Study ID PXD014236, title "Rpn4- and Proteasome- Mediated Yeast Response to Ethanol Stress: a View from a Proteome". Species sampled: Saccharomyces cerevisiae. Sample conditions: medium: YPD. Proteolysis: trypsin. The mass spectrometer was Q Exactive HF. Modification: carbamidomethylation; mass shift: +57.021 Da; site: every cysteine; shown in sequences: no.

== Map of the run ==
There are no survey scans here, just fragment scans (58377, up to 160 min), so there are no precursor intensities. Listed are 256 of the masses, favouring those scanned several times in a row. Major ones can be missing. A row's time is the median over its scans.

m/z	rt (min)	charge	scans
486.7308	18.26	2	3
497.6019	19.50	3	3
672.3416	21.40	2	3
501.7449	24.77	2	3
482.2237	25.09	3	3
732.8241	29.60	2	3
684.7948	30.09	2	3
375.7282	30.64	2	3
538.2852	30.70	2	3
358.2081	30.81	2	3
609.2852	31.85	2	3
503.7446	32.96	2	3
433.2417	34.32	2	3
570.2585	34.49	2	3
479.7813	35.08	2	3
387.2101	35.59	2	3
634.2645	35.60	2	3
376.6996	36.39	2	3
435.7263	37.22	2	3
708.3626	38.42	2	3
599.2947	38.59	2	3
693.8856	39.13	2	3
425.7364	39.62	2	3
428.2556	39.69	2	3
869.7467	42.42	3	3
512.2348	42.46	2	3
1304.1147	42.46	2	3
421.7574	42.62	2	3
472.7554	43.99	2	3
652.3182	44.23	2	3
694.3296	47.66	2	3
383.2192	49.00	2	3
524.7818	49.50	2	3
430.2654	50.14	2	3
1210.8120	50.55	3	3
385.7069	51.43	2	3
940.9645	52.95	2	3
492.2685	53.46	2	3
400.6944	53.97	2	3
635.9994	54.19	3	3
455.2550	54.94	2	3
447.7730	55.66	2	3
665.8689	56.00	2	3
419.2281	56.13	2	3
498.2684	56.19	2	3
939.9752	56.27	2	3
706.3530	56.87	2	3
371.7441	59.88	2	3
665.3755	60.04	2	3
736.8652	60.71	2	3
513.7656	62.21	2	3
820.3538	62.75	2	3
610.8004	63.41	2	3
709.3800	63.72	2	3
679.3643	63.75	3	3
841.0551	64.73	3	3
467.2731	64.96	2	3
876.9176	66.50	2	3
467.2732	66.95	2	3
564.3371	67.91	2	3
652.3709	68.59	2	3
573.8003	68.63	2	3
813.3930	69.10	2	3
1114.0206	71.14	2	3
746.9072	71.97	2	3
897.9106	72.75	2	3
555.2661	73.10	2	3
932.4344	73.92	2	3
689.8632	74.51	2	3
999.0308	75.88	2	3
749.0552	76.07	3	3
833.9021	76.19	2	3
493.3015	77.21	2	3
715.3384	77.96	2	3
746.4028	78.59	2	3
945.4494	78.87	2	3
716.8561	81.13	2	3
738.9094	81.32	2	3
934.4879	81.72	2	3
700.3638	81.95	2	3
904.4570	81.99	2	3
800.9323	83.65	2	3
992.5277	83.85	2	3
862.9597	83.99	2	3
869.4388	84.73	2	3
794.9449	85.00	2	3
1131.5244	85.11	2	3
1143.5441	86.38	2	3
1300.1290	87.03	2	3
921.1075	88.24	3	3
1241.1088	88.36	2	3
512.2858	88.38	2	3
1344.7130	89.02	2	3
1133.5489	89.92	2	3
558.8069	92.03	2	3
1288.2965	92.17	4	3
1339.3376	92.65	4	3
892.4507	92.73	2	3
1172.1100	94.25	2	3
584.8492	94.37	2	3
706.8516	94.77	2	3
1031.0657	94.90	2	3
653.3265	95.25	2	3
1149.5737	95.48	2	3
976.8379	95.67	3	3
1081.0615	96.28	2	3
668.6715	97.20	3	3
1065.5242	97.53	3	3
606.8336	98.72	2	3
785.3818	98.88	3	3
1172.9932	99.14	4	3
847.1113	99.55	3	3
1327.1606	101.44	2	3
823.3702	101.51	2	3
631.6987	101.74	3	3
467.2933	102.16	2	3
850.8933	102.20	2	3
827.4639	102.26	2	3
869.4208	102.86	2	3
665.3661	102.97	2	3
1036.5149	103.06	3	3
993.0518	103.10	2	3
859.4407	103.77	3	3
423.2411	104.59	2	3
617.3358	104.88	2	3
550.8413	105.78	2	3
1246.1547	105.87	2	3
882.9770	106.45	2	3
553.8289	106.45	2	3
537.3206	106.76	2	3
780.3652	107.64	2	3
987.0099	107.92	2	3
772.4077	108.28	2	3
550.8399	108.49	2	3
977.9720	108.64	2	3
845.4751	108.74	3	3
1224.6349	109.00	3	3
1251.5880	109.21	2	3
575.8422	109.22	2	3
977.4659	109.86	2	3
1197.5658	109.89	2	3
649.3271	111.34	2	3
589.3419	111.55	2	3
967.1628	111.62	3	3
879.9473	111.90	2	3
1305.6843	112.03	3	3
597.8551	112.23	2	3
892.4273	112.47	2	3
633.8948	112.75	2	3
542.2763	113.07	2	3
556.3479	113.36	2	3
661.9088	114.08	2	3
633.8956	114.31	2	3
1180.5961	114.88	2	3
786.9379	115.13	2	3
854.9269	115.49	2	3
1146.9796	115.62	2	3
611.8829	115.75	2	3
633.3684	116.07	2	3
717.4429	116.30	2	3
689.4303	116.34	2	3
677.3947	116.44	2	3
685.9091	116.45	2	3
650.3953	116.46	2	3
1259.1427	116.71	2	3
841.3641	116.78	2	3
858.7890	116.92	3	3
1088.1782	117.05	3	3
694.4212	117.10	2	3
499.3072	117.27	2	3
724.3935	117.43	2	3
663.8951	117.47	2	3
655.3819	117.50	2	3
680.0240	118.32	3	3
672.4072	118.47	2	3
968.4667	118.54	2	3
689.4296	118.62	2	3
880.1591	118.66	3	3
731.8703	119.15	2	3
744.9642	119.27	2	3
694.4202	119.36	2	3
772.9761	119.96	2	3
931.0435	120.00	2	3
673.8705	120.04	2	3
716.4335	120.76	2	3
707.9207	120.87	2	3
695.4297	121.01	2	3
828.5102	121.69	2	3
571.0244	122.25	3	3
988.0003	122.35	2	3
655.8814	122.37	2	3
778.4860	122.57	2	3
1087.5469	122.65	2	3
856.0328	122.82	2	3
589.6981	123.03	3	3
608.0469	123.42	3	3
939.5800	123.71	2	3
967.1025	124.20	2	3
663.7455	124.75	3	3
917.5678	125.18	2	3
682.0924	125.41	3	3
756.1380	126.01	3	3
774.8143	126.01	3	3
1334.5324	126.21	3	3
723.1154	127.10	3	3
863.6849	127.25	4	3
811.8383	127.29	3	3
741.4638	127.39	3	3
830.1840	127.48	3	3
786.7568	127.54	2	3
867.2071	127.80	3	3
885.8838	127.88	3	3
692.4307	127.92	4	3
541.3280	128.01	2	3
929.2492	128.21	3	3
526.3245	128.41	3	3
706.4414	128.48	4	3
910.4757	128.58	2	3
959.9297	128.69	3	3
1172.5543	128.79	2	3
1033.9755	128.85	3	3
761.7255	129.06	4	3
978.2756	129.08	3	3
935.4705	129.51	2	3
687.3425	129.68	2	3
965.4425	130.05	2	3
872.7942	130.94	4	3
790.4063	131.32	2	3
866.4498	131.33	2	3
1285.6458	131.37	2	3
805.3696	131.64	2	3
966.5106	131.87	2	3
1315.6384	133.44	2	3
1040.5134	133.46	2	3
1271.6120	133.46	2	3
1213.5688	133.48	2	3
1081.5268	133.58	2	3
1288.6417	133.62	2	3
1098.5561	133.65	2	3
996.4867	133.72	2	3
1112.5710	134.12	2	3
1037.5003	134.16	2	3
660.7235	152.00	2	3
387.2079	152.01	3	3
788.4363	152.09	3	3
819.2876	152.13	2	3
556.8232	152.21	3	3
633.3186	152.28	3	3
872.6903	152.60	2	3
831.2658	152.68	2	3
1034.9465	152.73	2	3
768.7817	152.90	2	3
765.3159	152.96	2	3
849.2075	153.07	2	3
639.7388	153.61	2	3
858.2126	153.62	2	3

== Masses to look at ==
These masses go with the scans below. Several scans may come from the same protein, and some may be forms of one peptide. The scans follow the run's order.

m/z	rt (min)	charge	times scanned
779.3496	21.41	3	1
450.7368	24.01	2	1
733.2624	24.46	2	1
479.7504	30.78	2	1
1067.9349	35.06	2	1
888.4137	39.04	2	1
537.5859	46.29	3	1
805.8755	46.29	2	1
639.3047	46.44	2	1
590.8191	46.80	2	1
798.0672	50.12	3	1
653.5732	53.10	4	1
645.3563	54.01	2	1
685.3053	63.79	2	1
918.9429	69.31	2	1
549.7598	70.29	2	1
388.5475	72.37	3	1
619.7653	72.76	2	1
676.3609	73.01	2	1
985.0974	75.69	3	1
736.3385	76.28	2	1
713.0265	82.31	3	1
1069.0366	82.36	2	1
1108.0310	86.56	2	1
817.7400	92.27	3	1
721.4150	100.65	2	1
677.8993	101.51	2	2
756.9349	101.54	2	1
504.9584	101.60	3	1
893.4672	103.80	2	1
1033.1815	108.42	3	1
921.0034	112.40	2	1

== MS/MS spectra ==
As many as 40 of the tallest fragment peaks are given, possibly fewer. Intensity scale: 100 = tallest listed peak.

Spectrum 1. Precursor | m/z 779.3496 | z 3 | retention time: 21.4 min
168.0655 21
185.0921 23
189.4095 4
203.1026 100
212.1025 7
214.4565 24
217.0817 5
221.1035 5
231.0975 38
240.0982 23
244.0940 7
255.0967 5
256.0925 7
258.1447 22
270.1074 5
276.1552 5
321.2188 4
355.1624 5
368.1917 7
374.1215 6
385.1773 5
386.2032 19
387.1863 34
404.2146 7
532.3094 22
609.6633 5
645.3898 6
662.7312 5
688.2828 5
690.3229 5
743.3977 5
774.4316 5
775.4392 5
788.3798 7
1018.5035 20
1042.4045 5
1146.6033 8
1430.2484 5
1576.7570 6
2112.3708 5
ID: TEGSEQEGENEKDEEIKQEK
How sure: high
Close rivals: nothing close
What each peak is:
mz,ion
276.1552,y2
404.2146,y3
532.3094,y4
645.3898,y5
774.4316,y6
1018.5035,y8
1146.6033,y9
788.3798,y13(2+)
231.0975,b2
258.1447,y2-H2O
386.2032,y3-H2O
387.1863,y3-NH3
270.1074,b3-H2O
203.1026,a2
217.0817,int(SE)
244.0940,int(EN)
374.1215,int(DEE)

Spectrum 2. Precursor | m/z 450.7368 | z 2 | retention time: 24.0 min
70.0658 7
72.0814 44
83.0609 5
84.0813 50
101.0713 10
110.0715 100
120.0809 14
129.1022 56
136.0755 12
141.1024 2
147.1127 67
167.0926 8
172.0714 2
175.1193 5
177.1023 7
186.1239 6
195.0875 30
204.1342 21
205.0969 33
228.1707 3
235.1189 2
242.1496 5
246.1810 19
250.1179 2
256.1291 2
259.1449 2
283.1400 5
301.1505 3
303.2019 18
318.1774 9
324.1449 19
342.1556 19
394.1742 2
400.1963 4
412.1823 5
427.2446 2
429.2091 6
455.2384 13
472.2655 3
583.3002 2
ID: HGFLQNGK
How sure: very high
Close rivals: nothing close
What each peak is:
mz,ion
147.1127,y1
204.1342,y2
318.1774,y3
195.0875,b2
342.1556,b3
455.2384,b4
583.3002,b5
129.1022,y1-H2O
186.1239,y2-H2O
301.1505,y3-NH3
429.2091,y4-NH3
324.1449,b3-H2O
167.0926,a2
427.2446,a4
172.0714,int(NG)
177.1023,int(GF-CO)
205.0969,int(GF)
242.1496,int(LQ)
84.0813,Imm-K-NH3
101.0713,Imm-Q
110.0715,Imm-H
120.0809,Imm-F

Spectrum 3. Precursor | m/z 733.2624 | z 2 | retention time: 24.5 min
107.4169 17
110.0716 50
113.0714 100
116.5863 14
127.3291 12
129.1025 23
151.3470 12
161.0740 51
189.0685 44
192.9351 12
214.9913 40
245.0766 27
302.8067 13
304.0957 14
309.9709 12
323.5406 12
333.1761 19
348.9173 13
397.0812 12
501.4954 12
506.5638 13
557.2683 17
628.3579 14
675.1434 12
ID: GMDEMDDDSHEGK
How sure: high
Close rivals: nothing close
What each peak is:
mz,ion
333.1761,y3
557.2683,y5
189.0685,b2
304.0957,b3
129.1025,y1-H2O
161.0740,a2
110.0716,Imm-H

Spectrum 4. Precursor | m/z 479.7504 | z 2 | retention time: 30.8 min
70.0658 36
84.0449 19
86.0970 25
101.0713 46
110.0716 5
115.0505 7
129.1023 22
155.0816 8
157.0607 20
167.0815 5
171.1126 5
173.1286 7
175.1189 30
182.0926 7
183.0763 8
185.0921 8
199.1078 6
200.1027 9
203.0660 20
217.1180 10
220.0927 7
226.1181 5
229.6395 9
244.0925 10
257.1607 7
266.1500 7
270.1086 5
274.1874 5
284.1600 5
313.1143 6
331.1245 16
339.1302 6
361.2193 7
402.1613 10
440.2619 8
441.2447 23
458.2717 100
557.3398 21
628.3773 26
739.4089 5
ID: SDQAVPSVR
How sure: very high
Close rivals: nothing close
What each peak is:
mz,ion
175.1189,y1
274.1874,y2
361.2193,y3
458.2717,y4
229.6395,y4(2+)
557.3398,y5
628.3773,y6
203.0660,b2
331.1245,b3
402.1613,b4
257.1607,y2-NH3
440.2619,y4-H2O
441.2447,y4-NH3
739.4089,y7-NH3
313.1143,b3-H2O
167.0815,int(PS-H2O)
171.1126,int(AV)
185.0921,int(PS)
200.1027,int(QA)
244.0925,int(DQ)
266.1500,int(VPS-H2O)
284.1600,int(VPS)
70.0658,Imm-P
84.0449,Imm-Q-NH3
101.0713,Imm-Q

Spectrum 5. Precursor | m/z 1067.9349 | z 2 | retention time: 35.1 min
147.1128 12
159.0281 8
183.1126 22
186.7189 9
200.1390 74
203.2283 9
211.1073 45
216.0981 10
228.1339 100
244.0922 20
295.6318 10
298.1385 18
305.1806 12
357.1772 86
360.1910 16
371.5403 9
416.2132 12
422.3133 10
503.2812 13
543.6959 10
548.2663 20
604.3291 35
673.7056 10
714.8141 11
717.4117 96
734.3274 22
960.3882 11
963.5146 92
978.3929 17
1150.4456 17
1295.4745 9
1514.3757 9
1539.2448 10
ID: NLEVNENGDGDEDGENESAK
How sure: high
Close rivals: nothing close
What each peak is:
mz,ion
147.1128,y1
305.1806,y3
548.2663,y5
734.3274,y7
978.3929,y9
1150.4456,y11
228.1339,b2
357.1772,b3
416.2132,y4-H2O
960.3882,y9-H2O
211.1073,b2-NH3
200.1390,a2
216.0981,int(NE-CO)
244.0922,int(NE)

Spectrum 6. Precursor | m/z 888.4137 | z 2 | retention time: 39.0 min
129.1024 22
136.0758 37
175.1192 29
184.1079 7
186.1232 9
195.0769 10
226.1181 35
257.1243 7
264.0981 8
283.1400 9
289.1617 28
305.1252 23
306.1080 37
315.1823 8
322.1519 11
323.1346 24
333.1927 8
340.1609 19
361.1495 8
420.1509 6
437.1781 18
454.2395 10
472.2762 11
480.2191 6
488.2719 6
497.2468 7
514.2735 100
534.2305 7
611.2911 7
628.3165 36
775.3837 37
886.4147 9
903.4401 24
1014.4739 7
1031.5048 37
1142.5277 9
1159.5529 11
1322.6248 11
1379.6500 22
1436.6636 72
ID: not identified

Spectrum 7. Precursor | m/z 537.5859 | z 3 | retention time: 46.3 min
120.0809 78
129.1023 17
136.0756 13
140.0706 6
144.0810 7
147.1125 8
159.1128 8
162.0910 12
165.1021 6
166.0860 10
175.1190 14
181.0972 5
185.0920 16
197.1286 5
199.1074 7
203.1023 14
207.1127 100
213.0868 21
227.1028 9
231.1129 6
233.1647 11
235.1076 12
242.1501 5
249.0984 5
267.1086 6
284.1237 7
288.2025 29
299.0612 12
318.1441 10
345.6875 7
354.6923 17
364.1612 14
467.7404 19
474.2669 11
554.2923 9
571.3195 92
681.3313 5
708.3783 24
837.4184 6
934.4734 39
ID: SFTEPDPEHPGELR
How sure: very high
Close rivals: nothing close
What each peak is:
mz,ion
175.1190,y1
288.2025,y2
474.2669,y4
571.3195,y5
708.3783,y6
354.6923,y6(2+)
837.4184,y7
934.4734,y8
467.7404,y8(2+)
235.1076,b2
554.2923,y5-NH3
345.6875,y6-H2O(2+)
318.1441,b3-H2O
207.1127,a2
185.0920,int(PD-CO)
199.1074,int(EP-CO)
213.0868,int(PD)
227.1028,int(EP)
249.0984,int(EH-H2O)
267.1086,int(EH)
284.1237,int(PGE)
364.1612,int(PEH)
120.0809,Imm-F

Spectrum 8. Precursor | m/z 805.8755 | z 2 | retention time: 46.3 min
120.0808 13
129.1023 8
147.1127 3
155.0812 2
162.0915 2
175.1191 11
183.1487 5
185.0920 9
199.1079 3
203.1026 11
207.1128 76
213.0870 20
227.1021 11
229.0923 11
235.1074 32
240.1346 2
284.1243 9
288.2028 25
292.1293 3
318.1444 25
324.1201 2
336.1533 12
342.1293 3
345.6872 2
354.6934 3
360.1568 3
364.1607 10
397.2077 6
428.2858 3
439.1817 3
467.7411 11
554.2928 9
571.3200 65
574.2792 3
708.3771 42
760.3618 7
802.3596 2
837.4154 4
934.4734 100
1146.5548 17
The same neutral mass as scan 7, at another charge and at about the same time. Recurring here: scan 7's b2, y1, y2, y5, y6, y7, y8 and y8(2+).
ID: SFTEPDPEHPGELR
How sure: very high
Close rivals: nothing close
What each peak is:
mz,ion
175.1191,y1
288.2028,y2
571.3200,y5
708.3771,y6
837.4154,y7
934.4734,y8
467.7411,y8(2+)
1146.5548,y10
235.1074,b2
336.1533,b3
554.2928,y5-NH3
318.1444,b3-H2O
207.1128,a2
155.0812,int(PG)
185.0920,int(PD-CO)
199.1079,int(EP-CO)
213.0870,int(PD)
227.1021,int(EP)
284.1243,int(PGE)
324.1201,int(EPD-H2O)
342.1293,int(EPD)
364.1607,int(PEH)
397.2077,int(PGEL)
439.1817,int(EPDP)
120.0808,Imm-F

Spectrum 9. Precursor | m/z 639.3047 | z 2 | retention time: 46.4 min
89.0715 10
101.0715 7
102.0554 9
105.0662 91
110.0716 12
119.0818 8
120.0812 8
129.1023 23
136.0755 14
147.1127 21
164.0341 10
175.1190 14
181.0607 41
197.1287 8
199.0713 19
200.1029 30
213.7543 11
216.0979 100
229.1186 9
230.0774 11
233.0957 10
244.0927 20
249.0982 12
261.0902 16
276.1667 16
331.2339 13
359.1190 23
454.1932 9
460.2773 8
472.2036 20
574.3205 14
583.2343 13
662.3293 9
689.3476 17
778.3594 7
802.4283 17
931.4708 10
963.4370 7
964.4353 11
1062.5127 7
ID: SQMELDNEIAK
How sure: very high
Close rivals: nothing close
What each peak is:
mz,ion
147.1127,y1
331.2339,y3
460.2773,y4
574.3205,y5
689.3476,y6
802.4283,y7
931.4708,y8
1062.5127,y9
216.0979,b2
129.1023,y1-H2O
199.0713,b2-NH3
359.1190,int(DNE)
472.2036,int(ELDN)
101.0715,Imm-Q
102.0554,Imm-E

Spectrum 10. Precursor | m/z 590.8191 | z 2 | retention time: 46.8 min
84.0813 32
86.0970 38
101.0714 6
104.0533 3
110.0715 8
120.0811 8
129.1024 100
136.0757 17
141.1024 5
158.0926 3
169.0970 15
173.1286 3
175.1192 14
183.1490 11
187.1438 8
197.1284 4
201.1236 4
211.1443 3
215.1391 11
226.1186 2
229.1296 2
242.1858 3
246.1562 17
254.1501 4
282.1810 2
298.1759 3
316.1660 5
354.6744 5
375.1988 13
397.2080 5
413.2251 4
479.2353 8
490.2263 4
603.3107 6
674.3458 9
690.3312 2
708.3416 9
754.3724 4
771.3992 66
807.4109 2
ID: (-17.03)-QGIKPALDEAR
How sure: very high
Close rivals: nothing close
What each peak is:
mz,ion
175.1192,y1
246.1562,y2
375.1988,y3
490.2263,y4
603.3107,y5
674.3458,y6
771.3992,y7
254.1501,b5(2+)
158.0926,y1-NH3
229.1296,y2-NH3
754.3724,y7-NH3
282.1810,int(PAL)
397.2080,int(PALD)
84.0813,Imm-K-NH3
86.0970,Imm-L/I
101.0714,Imm-Q

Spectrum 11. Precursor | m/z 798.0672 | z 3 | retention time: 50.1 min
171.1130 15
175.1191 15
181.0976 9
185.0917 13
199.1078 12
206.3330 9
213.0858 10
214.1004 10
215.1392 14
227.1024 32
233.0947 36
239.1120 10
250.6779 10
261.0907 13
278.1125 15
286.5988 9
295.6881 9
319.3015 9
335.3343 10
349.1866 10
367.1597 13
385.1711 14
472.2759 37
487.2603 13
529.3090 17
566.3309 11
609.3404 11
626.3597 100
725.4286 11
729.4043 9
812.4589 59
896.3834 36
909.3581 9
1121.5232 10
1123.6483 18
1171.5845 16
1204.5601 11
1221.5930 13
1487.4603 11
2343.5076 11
ID: TNVTHNNDPSTSPTISVPPGVTR as its M+1 isotope
How sure: high
Close rivals: nothing close
What each peak is:
mz,ion
175.1191,y1
529.3090,y5
626.3597,y6
725.4286,y7
812.4589,y8
1123.6483,y11
896.3834,b8
609.3404,y6-NH3

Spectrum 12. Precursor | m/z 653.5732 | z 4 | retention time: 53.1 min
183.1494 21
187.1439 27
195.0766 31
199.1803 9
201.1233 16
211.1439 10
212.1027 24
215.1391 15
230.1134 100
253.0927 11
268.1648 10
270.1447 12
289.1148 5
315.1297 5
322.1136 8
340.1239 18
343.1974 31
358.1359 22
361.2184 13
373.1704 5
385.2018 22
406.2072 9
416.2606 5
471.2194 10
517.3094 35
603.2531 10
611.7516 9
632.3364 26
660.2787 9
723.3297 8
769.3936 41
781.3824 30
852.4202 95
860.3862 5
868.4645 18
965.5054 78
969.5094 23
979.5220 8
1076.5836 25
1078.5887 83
ID: LPPPGIQDDHSEENLTVHDTLQR
How sure: high
Close rivals: nothing close
What each peak is:
mz,ion
416.2606,y3
517.3094,y4
632.3364,y5
769.3936,y6
385.2018,y6(2+)
868.4645,y7
969.5094,y8
211.1439,b2
183.1494,a2
268.1648,int(PGI)
322.1136,int(DHS-H2O)
340.1239,int(DHS)
343.1974,int(TLQ)

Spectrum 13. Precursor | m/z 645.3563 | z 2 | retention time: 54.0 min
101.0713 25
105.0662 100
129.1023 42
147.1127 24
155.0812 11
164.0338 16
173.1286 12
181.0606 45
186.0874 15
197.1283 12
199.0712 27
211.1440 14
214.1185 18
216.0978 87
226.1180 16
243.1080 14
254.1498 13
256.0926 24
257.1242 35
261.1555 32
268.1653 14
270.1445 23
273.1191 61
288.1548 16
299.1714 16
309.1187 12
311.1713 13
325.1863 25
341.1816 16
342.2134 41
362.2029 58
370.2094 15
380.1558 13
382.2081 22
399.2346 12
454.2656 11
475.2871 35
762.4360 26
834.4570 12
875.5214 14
ID: SQGAALSSIITNK
How sure: very high
Close rivals: nothing close
What each peak is:
mz,ion
147.1127,y1
261.1555,y2
362.2029,y3
475.2871,y4
762.4360,y7
875.5214,y8
216.0978,b2
273.1191,b3
129.1023,y1-H2O
199.0712,b2-NH3
256.0926,b3-NH3
257.1242,int(QGA)
270.1445,int(LSS-H2O)
288.1548,int(LSS)
101.0713,Imm-Q

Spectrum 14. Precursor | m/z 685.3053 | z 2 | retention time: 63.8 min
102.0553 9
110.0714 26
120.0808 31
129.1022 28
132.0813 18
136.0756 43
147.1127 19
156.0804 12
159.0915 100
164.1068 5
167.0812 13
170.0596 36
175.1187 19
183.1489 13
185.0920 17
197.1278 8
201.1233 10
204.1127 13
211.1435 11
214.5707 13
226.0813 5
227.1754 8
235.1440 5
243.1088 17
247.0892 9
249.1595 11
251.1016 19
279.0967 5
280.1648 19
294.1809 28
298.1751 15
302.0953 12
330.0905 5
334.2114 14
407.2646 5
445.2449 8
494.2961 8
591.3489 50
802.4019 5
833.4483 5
ID: WCTSEDPSLFK
How sure: very high
Close rivals: nothing close
What each peak is:
mz,ion
147.1127,y1
294.1809,y2
407.2646,y3
494.2961,y4
591.3489,y5
129.1022,y1-H2O
280.1648,int(PSL-H2O)
298.1751,int(PSL)
445.2449,int(PSLF)
102.0553,Imm-E
120.0808,Imm-F
159.0915,Imm-W

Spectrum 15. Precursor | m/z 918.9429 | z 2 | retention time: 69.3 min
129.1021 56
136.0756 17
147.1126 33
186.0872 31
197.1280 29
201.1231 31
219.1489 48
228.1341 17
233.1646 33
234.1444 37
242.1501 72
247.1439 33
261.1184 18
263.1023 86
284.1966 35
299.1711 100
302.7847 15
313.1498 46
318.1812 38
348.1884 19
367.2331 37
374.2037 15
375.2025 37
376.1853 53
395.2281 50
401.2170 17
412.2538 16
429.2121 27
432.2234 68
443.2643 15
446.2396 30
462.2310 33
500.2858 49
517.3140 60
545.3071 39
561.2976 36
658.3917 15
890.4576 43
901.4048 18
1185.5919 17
ID: FDLFEGTHSLEVNNSK
How sure: very high
Close rivals: nothing close
What each peak is:
mz,ion
147.1126,y1
234.1444,y2
348.1884,y3
462.2310,y4
561.2976,y5
890.4576,y8
1185.5919,y11
263.1023,b2
376.1853,b3
129.1021,y1-H2O

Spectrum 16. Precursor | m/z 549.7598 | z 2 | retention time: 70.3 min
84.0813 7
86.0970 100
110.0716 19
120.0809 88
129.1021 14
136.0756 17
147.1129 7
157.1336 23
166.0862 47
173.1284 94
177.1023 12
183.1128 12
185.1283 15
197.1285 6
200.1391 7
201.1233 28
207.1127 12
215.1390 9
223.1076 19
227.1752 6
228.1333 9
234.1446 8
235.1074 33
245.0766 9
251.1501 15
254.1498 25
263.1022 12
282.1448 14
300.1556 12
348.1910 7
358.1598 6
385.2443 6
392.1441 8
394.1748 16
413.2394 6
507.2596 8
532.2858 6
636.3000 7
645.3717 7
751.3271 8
ID: SLFDELCSK
How sure: very high
Close rivals: nothing close
What each peak is:
mz,ion
147.1129,y1
234.1446,y2
394.1748,y3
507.2596,y4
636.3000,y5
751.3271,y6
201.1233,b2
348.1910,b3
129.1021,y1-H2O
183.1128,b2-H2O
173.1284,a2
235.1074,int(FD-CO)
245.0766,int(DE)
263.1022,int(FD)
358.1598,int(DEL)
392.1441,int(FDE)
84.0813,Imm-K-NH3
86.0970,Imm-L/I
120.0809,Imm-F

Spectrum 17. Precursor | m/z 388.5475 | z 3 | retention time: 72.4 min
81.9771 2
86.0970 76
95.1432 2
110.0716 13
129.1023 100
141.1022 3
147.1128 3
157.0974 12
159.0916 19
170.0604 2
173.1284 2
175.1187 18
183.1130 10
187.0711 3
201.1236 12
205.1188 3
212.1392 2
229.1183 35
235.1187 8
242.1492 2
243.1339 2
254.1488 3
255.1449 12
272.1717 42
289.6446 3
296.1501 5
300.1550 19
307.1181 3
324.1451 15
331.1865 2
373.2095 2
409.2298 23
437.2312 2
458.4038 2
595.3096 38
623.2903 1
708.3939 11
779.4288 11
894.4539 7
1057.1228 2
ID: GVLDAIWHPR
How sure: very high
Close rivals: nothing close
What each peak is:
mz,ion
175.1187,y1
272.1717,y2
409.2298,y3
205.1188,y3(2+)
595.3096,y4
708.3939,y5
779.4288,y6
894.4539,y7
157.0974,b2
255.1449,y2-NH3
289.6446,y4-NH3(2+)
129.1023,a2
187.0711,int(DA)
201.1236,int(LD-CO)
229.1183,int(LD)
235.1187,int(HP)
296.1501,int(WH-CO)
300.1550,int(LDA)
324.1451,int(WH)
437.2312,int(IWH)
86.0970,Imm-L/I
110.0716,Imm-H
159.0916,Imm-W

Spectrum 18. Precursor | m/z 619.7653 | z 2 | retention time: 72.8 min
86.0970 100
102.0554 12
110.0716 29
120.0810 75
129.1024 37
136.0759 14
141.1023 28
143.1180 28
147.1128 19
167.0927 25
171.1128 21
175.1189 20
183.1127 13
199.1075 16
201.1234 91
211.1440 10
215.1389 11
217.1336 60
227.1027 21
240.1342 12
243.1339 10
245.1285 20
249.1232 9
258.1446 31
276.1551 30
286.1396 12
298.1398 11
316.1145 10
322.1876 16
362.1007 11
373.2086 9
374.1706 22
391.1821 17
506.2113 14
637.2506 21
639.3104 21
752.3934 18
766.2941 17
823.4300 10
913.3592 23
ID: DLPFEMDDEK
How sure: very high
Close rivals: nothing close
What each peak is:
mz,ion
147.1128,y1
276.1551,y2
391.1821,y3
506.2113,y4
637.2506,y5
766.2941,y6
913.3592,y7
129.1024,y1-H2O
258.1446,y2-H2O
201.1234,a2
211.1440,int(LP)
217.1336,int(PF-CO)
245.1285,int(PF)
362.1007,int(MDD)
374.1706,int(PFE)
86.0970,Imm-L/I
102.0554,Imm-E
120.0810,Imm-F
Probably mixed in: GLDEALSTFER/2 at m/z 619.31, with b2 171.1128, y1 175.1189, b3 286.1396, y5 639.3104, y6 752.3934, y7 823.4300

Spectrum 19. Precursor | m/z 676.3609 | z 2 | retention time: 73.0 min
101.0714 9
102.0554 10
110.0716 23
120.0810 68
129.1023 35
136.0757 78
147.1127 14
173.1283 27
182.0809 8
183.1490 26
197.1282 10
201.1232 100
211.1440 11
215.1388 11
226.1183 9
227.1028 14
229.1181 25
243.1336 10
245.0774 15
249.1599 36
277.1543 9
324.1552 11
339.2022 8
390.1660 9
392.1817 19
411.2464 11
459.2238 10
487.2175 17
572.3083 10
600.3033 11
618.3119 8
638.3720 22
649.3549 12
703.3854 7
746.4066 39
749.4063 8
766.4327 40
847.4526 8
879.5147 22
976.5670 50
ID: LYDLTPPEYIK
How sure: high
Close rivals: nothing close
What each peak is:
mz,ion
147.1127,y1
649.3549,y5
746.4066,y6
847.4526,y7
277.1543,b2
392.1817,b3
129.1023,y1-H2O
249.1599,a2
324.1552,int(PPE)
390.1660,int(PEY)
487.2175,int(PPEY)
600.3033,int(PPEYI)
102.0554,Imm-E
136.0757,Imm-Y

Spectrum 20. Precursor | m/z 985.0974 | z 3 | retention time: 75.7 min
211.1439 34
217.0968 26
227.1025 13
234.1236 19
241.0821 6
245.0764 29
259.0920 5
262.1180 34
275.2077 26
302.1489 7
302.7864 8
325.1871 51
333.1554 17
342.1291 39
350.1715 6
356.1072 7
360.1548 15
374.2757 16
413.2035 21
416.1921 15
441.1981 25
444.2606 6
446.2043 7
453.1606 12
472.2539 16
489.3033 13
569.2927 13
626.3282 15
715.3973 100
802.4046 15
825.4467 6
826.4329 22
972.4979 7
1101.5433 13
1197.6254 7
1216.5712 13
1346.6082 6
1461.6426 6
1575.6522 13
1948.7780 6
ID: FDPINFATVDEEDDEDEEQPEDVKK
How sure: high
Close rivals: nothing close
What each peak is:
mz,ion
275.2077,y2
374.2757,y3
489.3033,y4
715.3973,y6
972.4979,y8
1101.5433,y9
1216.5712,y10
1575.6522,y13
1948.7780,y16
360.1548,b3
825.4467,y7-H2O
826.4329,y7-NH3
325.1871,int(PIN)
333.1554,int(NFA)
342.1291,int(PED)
441.1981,int(PEDV)
472.2539,int(PINF)
569.2927,int(PEDVK)

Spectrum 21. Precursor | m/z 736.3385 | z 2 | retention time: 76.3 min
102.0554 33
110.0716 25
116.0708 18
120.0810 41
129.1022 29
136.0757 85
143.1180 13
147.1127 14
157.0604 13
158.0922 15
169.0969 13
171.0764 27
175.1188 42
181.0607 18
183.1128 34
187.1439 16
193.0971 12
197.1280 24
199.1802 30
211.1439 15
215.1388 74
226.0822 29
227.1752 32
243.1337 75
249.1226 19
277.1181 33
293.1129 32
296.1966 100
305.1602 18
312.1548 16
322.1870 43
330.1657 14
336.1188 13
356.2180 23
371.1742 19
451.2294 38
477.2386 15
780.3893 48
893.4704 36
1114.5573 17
ID: NEDGYITLDEFR
How sure: high
Close rivals: nothing close
What each peak is:
mz,ion
175.1188,y1
322.1870,y2
451.2294,y3
780.3893,y6
893.4704,y7
158.0922,y1-NH3
305.1602,y2-NH3
226.0822,b2-H2O
312.1548,int(TLD-H2O)
330.1657,int(TLD)
336.1188,int(DGY)
102.0554,Imm-E
120.0810,Imm-F
136.0757,Imm-Y

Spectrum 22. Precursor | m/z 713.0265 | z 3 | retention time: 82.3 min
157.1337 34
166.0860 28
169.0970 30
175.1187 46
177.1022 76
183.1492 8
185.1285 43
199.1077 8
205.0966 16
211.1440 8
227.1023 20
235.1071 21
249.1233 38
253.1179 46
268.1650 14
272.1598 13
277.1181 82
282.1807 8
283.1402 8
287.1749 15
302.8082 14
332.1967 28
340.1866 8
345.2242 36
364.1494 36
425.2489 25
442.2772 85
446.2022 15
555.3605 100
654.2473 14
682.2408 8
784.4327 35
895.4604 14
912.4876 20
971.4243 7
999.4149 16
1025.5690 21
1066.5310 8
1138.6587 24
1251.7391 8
ID: GFDDEANHLLLQNDLPAVR
How sure: very high
Close rivals: nothing close
What each peak is:
mz,ion
175.1187,y1
345.2242,y3
442.2772,y4
555.3605,y5
784.4327,y7
912.4876,y8
1025.5690,y9
1138.6587,y10
1251.7391,y11
205.0966,b2
999.4149,b9
425.2489,y4-NH3
895.4604,y8-NH3
177.1022,a2
971.4243,a9
169.0970,int(PA)
183.1492,int(LP-CO)
211.1440,int(LP)
268.1650,int(PAV)
282.1807,int(LPA)

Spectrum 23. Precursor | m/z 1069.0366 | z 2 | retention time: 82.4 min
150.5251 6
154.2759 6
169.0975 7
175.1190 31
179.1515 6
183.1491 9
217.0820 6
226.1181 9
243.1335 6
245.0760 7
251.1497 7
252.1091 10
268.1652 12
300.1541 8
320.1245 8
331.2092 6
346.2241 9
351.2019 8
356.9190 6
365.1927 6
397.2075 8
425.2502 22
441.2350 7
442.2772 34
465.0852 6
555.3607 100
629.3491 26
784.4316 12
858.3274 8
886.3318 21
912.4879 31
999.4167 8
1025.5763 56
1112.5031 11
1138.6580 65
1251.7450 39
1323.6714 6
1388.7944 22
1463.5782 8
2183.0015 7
The same neutral mass as scan 22, at another charge and at about the same time. The peaks in common include that scan's y1, y4, y5, y7, y8, y9, y10 and y11.
ID: GFDDEANHLLLQNDLPAVR
How sure: very high
Close rivals: nothing close
What each peak is:
mz,ion
175.1190,y1
442.2772,y4
555.3607,y5
784.4316,y7
912.4879,y8
1025.5763,y9
1138.6580,y10
1251.7450,y11
1388.7944,y12
320.1245,b3
886.3318,b8
999.4167,b9
1112.5031,b10
425.2502,y4-NH3
169.0975,int(PA)
217.0820,int(DE-CO)
245.0760,int(DE)
251.1497,int(HL)
252.1091,int(NH)
268.1652,int(PAV)
365.1927,int(NHL)
397.2075,int(DLPA)

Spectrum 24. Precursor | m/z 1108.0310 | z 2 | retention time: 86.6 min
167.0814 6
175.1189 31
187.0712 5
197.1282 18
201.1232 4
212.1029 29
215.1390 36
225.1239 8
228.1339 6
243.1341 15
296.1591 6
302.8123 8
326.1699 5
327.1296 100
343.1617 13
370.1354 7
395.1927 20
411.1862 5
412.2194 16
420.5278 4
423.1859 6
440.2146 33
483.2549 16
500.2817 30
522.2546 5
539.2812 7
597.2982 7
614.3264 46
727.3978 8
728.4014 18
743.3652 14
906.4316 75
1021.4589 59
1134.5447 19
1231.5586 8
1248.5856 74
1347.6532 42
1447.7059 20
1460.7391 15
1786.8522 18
ID: ELADPNDLVNIDYENPVER
How sure: very high
Close rivals: nothing close
What each peak is:
mz,ion
175.1189,y1
500.2817,y4
614.3264,y5
743.3652,y6
906.4316,y7
1021.4589,y8
1134.5447,y9
1248.5856,y10
1347.6532,y11
1460.7391,y12
1786.8522,y15
243.1341,b2
483.2549,y4-NH3
597.2982,y5-NH3
1231.5586,y10-NH3
225.1239,b2-H2O
296.1591,b3-H2O
411.1862,b4-H2O
215.1390,a2
187.0712,int(AD)
197.1282,int(PV)
212.1029,int(PN)
228.1339,int(NI)
326.1699,int(PVE)
327.1296,int(DPN)
343.1617,int(NDL)
440.2146,int(PNDL)
539.2812,int(PNDLV)

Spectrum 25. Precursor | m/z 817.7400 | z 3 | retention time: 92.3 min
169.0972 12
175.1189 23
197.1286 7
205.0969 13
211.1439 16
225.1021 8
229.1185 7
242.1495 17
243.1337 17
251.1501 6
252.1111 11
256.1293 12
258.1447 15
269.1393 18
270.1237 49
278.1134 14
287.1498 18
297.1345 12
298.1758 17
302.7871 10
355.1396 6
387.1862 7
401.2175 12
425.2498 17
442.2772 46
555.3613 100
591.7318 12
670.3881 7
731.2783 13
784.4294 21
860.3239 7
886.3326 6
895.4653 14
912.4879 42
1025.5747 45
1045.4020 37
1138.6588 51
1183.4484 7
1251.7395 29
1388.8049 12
Relative to scan 23, this peptide measures about 314.14 Da heavier. Shared peaks include that scan's y4, y5, y7, y8, y9, y10, y11 and y12.
ID: QWGFDDEANHLLLQNDLPAVR
How sure: very high
Close rivals: nothing close
What each peak is:
mz,ion
175.1189,y1
442.2772,y4
555.3613,y5
670.3881,y6
784.4294,y7
912.4879,y8
1025.5747,y9
1138.6588,y10
1251.7395,y11
1388.8049,y12
425.2498,y4-NH3
895.4653,y8-NH3
297.1345,b2-H2O
355.1396,b3-NH3
731.2783,b6-H2O
860.3239,b7-H2O
1045.4020,b9-H2O
1183.4484,b10-NH3
591.7318,b10-H2O(2+)
287.1498,a2
169.0972,int(PA)
205.0969,int(GF)
211.1439,int(LP)
229.1185,int(DL)
242.1495,int(LQ)
251.1501,int(HL)
252.1111,int(NH)

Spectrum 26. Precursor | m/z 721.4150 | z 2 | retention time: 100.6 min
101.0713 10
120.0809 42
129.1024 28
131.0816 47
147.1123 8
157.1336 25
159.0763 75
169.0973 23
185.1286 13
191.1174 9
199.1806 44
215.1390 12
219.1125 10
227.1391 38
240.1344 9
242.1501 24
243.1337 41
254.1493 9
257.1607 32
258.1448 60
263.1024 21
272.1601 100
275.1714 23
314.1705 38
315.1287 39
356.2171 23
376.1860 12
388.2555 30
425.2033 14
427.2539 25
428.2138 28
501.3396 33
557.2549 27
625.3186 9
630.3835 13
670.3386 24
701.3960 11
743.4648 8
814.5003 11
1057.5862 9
ID: SALLDQALELIQK
How sure: very high
Close rivals: nothing close
What each peak is:
mz,ion
147.1123,y1
275.1714,y2
388.2555,y3
501.3396,y4
630.3835,y5
743.4648,y6
814.5003,y7
1057.5862,y9
159.0763,b2
272.1601,b3
129.1024,y1-H2O
257.1607,y2-H2O
258.1448,y2-NH3
254.1493,b3-H2O
131.0816,a2
157.1336,int(AL-CO)
185.1286,int(AL)
215.1390,int(LE-CO)
242.1501,int(IQ)
243.1337,int(LE)
314.1705,int(ALE)
315.1287,int(DQA)
356.2171,int(LEL)
427.2539,int(ALEL)
428.2138,int(LDQA)
101.0713,Imm-Q

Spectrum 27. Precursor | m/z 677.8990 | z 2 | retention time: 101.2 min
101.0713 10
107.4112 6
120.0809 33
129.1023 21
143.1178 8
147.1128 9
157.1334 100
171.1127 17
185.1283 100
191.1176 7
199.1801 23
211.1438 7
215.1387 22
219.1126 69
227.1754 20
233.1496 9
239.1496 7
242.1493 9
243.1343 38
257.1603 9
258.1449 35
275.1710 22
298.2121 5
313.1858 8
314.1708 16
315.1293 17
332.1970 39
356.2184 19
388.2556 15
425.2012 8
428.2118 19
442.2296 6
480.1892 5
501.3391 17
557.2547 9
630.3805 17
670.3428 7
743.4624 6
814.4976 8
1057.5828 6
Relative to scan 26, the neutral mass is about 87.03 Da lighter. Shared peaks include that scan's y1, y2, y3, y4, y5, y6, y7 and y9. Shifted by that mass: that scan's b3 to 185.1283 (b2 here).
ID: ALLDQALELIQK
How sure: very high
Close rivals: nothing close
What each peak is:
mz,ion
147.1128,y1
275.1710,y2
388.2556,y3
501.3391,y4
630.3805,y5
743.4624,y6
814.4976,y7
1057.5828,y9
185.1283,b2
298.2121,b3
129.1023,y1-H2O
257.1603,y2-H2O
258.1449,y2-NH3
157.1334,a2
199.1801,int(LL-CO)
215.1387,int(LE-CO)
227.1754,int(LL)
242.1493,int(IQ)
243.1343,int(LE)
313.1858,int(QAL)
314.1708,int(ALE)
315.1293,int(DQA)
356.2184,int(LEL)
428.2118,int(LDQA)
442.2296,int(QALE)
101.0713,Imm-Q

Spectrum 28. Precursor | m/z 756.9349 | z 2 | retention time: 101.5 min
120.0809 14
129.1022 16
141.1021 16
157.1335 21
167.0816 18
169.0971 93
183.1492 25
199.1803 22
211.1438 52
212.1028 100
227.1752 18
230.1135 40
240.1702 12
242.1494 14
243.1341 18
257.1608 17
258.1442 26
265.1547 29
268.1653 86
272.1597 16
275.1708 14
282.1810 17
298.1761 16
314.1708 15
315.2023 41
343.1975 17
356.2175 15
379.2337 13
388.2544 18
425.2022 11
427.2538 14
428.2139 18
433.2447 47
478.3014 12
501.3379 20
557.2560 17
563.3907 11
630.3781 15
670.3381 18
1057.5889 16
Against scan 26, the neutral mass is about 71.04 Da heavier. Recurring here: scan 26's y2, y3, y4, y5 and y9. Moved by the same mass: scan 26's b2 to 230.1135 (b3 here), b3 to 343.1975 (b4 here).
ID: ASALLDQALELIQK
How sure: very high
Close rivals: nothing close
What each peak is:
mz,ion
275.1708,y2
388.2544,y3
501.3379,y4
630.3781,y5
1057.5889,y9
230.1135,b3
343.1975,b4
129.1022,y1-H2O
257.1608,y2-H2O
258.1442,y2-NH3
212.1028,b3-H2O
315.2023,a4
272.1597,int(SAL)
314.1708,int(ALE)
356.2175,int(LEL)
427.2538,int(ALEL)
428.2139,int(LDQA)

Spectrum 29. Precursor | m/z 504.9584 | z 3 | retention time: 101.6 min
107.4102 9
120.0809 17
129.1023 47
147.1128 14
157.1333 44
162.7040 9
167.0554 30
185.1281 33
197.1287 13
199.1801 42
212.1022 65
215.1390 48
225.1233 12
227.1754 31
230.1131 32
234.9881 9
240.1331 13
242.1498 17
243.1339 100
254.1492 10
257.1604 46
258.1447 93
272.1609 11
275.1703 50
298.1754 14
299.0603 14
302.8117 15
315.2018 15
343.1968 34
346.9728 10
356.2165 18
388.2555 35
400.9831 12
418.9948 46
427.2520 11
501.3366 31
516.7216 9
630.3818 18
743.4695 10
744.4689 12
The same neutral mass as scan 28, at another charge and at about the same time. Shared peaks include scan 28's b3, b4, y2, y3, y4 and y5.
ID: ASALLDQALELIQK
How sure: very high
Close rivals: nothing close
What each peak is:
mz,ion
147.1128,y1
275.1703,y2
388.2555,y3
501.3366,y4
630.3818,y5
743.4695,y6
230.1131,b3
343.1968,b4
129.1023,y1-H2O
257.1604,y2-H2O
258.1447,y2-NH3
212.1022,b3-H2O
315.2018,a4
254.1492,int(SAL-H2O)
272.1609,int(SAL)
356.2165,int(LEL)
427.2520,int(ALEL)

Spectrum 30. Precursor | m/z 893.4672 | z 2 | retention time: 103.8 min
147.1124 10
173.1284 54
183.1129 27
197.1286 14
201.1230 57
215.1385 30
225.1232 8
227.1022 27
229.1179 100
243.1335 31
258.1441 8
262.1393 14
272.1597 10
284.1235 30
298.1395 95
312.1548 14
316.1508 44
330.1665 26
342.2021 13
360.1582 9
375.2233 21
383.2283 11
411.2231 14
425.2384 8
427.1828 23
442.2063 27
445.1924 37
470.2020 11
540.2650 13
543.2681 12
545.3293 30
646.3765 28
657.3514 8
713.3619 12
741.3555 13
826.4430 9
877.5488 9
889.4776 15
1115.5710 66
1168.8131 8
ID: LDSIELPEGWTGLLDK
How sure: very high
Close rivals: nothing close
What each peak is:
mz,ion
147.1124,y1
262.1393,y2
375.2233,y3
545.3293,y5
646.3765,y6
889.4776,y8
1115.5710,y10
229.1179,b2
316.1508,b3
298.1395,b3-H2O
411.2231,b4-H2O
540.2650,b5-H2O
201.1230,a2
215.1385,int(IE-CO)
225.1232,int(IE-H2O)
227.1022,int(PE)
243.1335,int(IE)
272.1597,int(TGL)
284.1235,int(PEG)
312.1548,int(SIE-H2O)
330.1665,int(SIE)
342.2021,int(LLD)
445.1924,int(DSIE)
470.2020,int(PEGW)

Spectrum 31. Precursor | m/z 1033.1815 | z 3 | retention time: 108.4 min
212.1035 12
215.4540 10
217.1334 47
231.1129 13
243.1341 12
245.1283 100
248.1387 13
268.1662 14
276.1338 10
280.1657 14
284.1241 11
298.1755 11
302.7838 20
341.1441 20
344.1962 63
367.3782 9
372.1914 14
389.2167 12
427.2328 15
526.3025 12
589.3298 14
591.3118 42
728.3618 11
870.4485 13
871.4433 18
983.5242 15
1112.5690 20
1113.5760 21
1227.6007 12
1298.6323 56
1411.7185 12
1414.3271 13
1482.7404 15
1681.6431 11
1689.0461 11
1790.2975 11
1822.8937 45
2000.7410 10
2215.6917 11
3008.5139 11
ID: QFLENIFDPGLPNEAIADELGSHSLVDR as its M+1 isotope
How sure: high
Close rivals: nothing close
What each peak is:
mz,ion
589.3298,y5
870.4485,y8
983.5242,y9
1112.5690,y10
1227.6007,y11
1298.6323,y12
1411.7185,y13
1482.7404,y14
1822.8937,y17
276.1338,b2
389.2167,b3
372.1914,b3-NH3
728.3618,b6-NH3
248.1387,a2
268.1662,int(PGL)
341.1441,int(PNE)
1113.5760,y10+i

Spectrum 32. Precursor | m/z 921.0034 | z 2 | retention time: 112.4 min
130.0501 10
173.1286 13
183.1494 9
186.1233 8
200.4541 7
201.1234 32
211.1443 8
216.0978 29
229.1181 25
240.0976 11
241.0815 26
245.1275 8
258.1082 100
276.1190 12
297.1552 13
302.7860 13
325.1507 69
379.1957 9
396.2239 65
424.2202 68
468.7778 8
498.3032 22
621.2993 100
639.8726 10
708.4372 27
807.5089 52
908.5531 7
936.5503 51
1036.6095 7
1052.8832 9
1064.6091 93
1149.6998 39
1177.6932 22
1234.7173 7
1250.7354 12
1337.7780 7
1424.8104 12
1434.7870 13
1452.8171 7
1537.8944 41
ID: DIIRPIVEQITSSLQE
How sure: very high
Close rivals: nothing close
What each peak is:
mz,ion
276.1190,y2
229.1181,b2
498.3032,b4
708.4372,b6
807.5089,b7
936.5503,b8
468.7778,b8(2+)
1064.6091,b9
1177.6932,b10
639.8726,b11(2+)
1452.8171,b13
130.0501,y1-H2O
258.1082,y2-H2O
1434.7870,b13-H2O
201.1234,a2
908.5531,a8
1036.6095,a9
1149.6998,a10
1424.8104,a13
183.1494,int(PI-CO)
211.1443,int(PI)

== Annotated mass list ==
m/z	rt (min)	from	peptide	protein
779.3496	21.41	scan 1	TEGSEQEGENEKDEEIKQEK	PAF1
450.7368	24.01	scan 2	HGFLQNGK	FSH1
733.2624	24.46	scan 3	GMDEMDDDSHEGK	PAF1
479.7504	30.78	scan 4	SDQAVPSVR	FSH1
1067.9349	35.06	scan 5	NLEVNENGDGDEDGENESAK	ERB1
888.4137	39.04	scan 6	unknown	-
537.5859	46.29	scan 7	SFTEPDPEHPGELR	FSH1
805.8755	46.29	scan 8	SFTEPDPEHPGELR	FSH1
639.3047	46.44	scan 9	SQMELDNEIAK	CCT5
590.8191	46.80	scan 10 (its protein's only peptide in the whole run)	(-17.03)-QGIKPALDEAR	MDM35 (rests on one peptide)
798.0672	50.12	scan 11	TNVTHNNDPSTSPTISVPPGVTR as its M+1 isotope	SHE3
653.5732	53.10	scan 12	LPPPGIQDDHSEENLTVHDTLQR	VIP1
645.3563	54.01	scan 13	SQGAALSSIITNK	FSH1
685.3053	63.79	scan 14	WCTSEDPSLFK	VIP1
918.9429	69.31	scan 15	FDLFEGTHSLEVNNSK	MAK10
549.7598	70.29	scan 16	SLFDELCSK	MAK10
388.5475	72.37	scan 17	GVLDAIWHPR	ERB1
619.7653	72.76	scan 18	DLPFEMDDEK	FSH1
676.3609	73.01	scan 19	LYDLTPPEYIK	GCD2
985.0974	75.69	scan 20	FDPINFATVDEEDDEDEEQPEDVKK	PAF1
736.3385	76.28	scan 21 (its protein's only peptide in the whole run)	NEDGYITLDEFR	FRQ1 (rests on one peptide)
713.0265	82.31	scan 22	GFDDEANHLLLQNDLPAVR	CCT5
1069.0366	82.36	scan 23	GFDDEANHLLLQNDLPAVR	CCT5
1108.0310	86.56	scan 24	ELADPNDLVNIDYENPVER	GCD2
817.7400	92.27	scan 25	QWGFDDEANHLLLQNDLPAVR	CCT5
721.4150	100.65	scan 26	SALLDQALELIQK	CCT5
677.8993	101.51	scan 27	ALLDQALELIQK	CCT5
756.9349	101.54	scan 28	ASALLDQALELIQK	CCT5
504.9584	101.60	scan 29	ASALLDQALELIQK	CCT5
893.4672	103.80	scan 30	LDSIELPEGWTGLLDK	ERB1
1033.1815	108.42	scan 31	QFLENIFDPGLPNEAIADELGSHSLVDR as its M+1 isotope	VIP1
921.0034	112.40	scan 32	DIIRPIVEQITSSLQE	FSH1

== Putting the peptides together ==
- Scans 1, 3 and 20: 3 peptides of RNA polymerase II-associated protein 1 (PAF1, P38351). These scans cover residues 253-265, 353-377 and 385-404 of its 445 residues.
- Scans 2, 4, 7, 8, 13, 18 and 32: 6 peptides of Family of serine hydrolases 1 (FSH1, P38777). These scans cover residues 12-19, 52-61, 110-122, 143-156, 182-190 and 225-240 of its 243 residues.
- Scans 5, 17 and 30: 3 peptides of Ribosome biogenesis protein ERB1 (ERB1, Q04660). These scans cover residues 193-208, 546-565 and 780-789 of its 807 residues.
- Scans 9, 22, 23, 25, 26, 27, 28 and 29: 6 peptides of T-complex protein 1 subunit epsilon (CCT5, P40413). These scans cover residues 92-102, 126-139 and 324-344 of its 562 residues.
- Scans 12, 14 and 31: 3 peptides of Inositol hexakisphosphate and diphosphoinositol-pentakisphosphate kinase (VIP1, Q06685). These scans cover residues 67-89, 792-802 and 839-866 of its 1146 residues.
- Scans 15 and 16: 2 peptides of N-alpha-acetyltransferase 35, NatC auxiliary subunit (MAK10, Q02197). These scans cover residues 24-32 and 44-59 of its 733 residues.
- Scans 19 and 24: 2 peptides of Translation initiation factor eIF2B subunit delta (GCD2, P12754). These scans cover residues 525-543 and 616-626 of its 651 residues.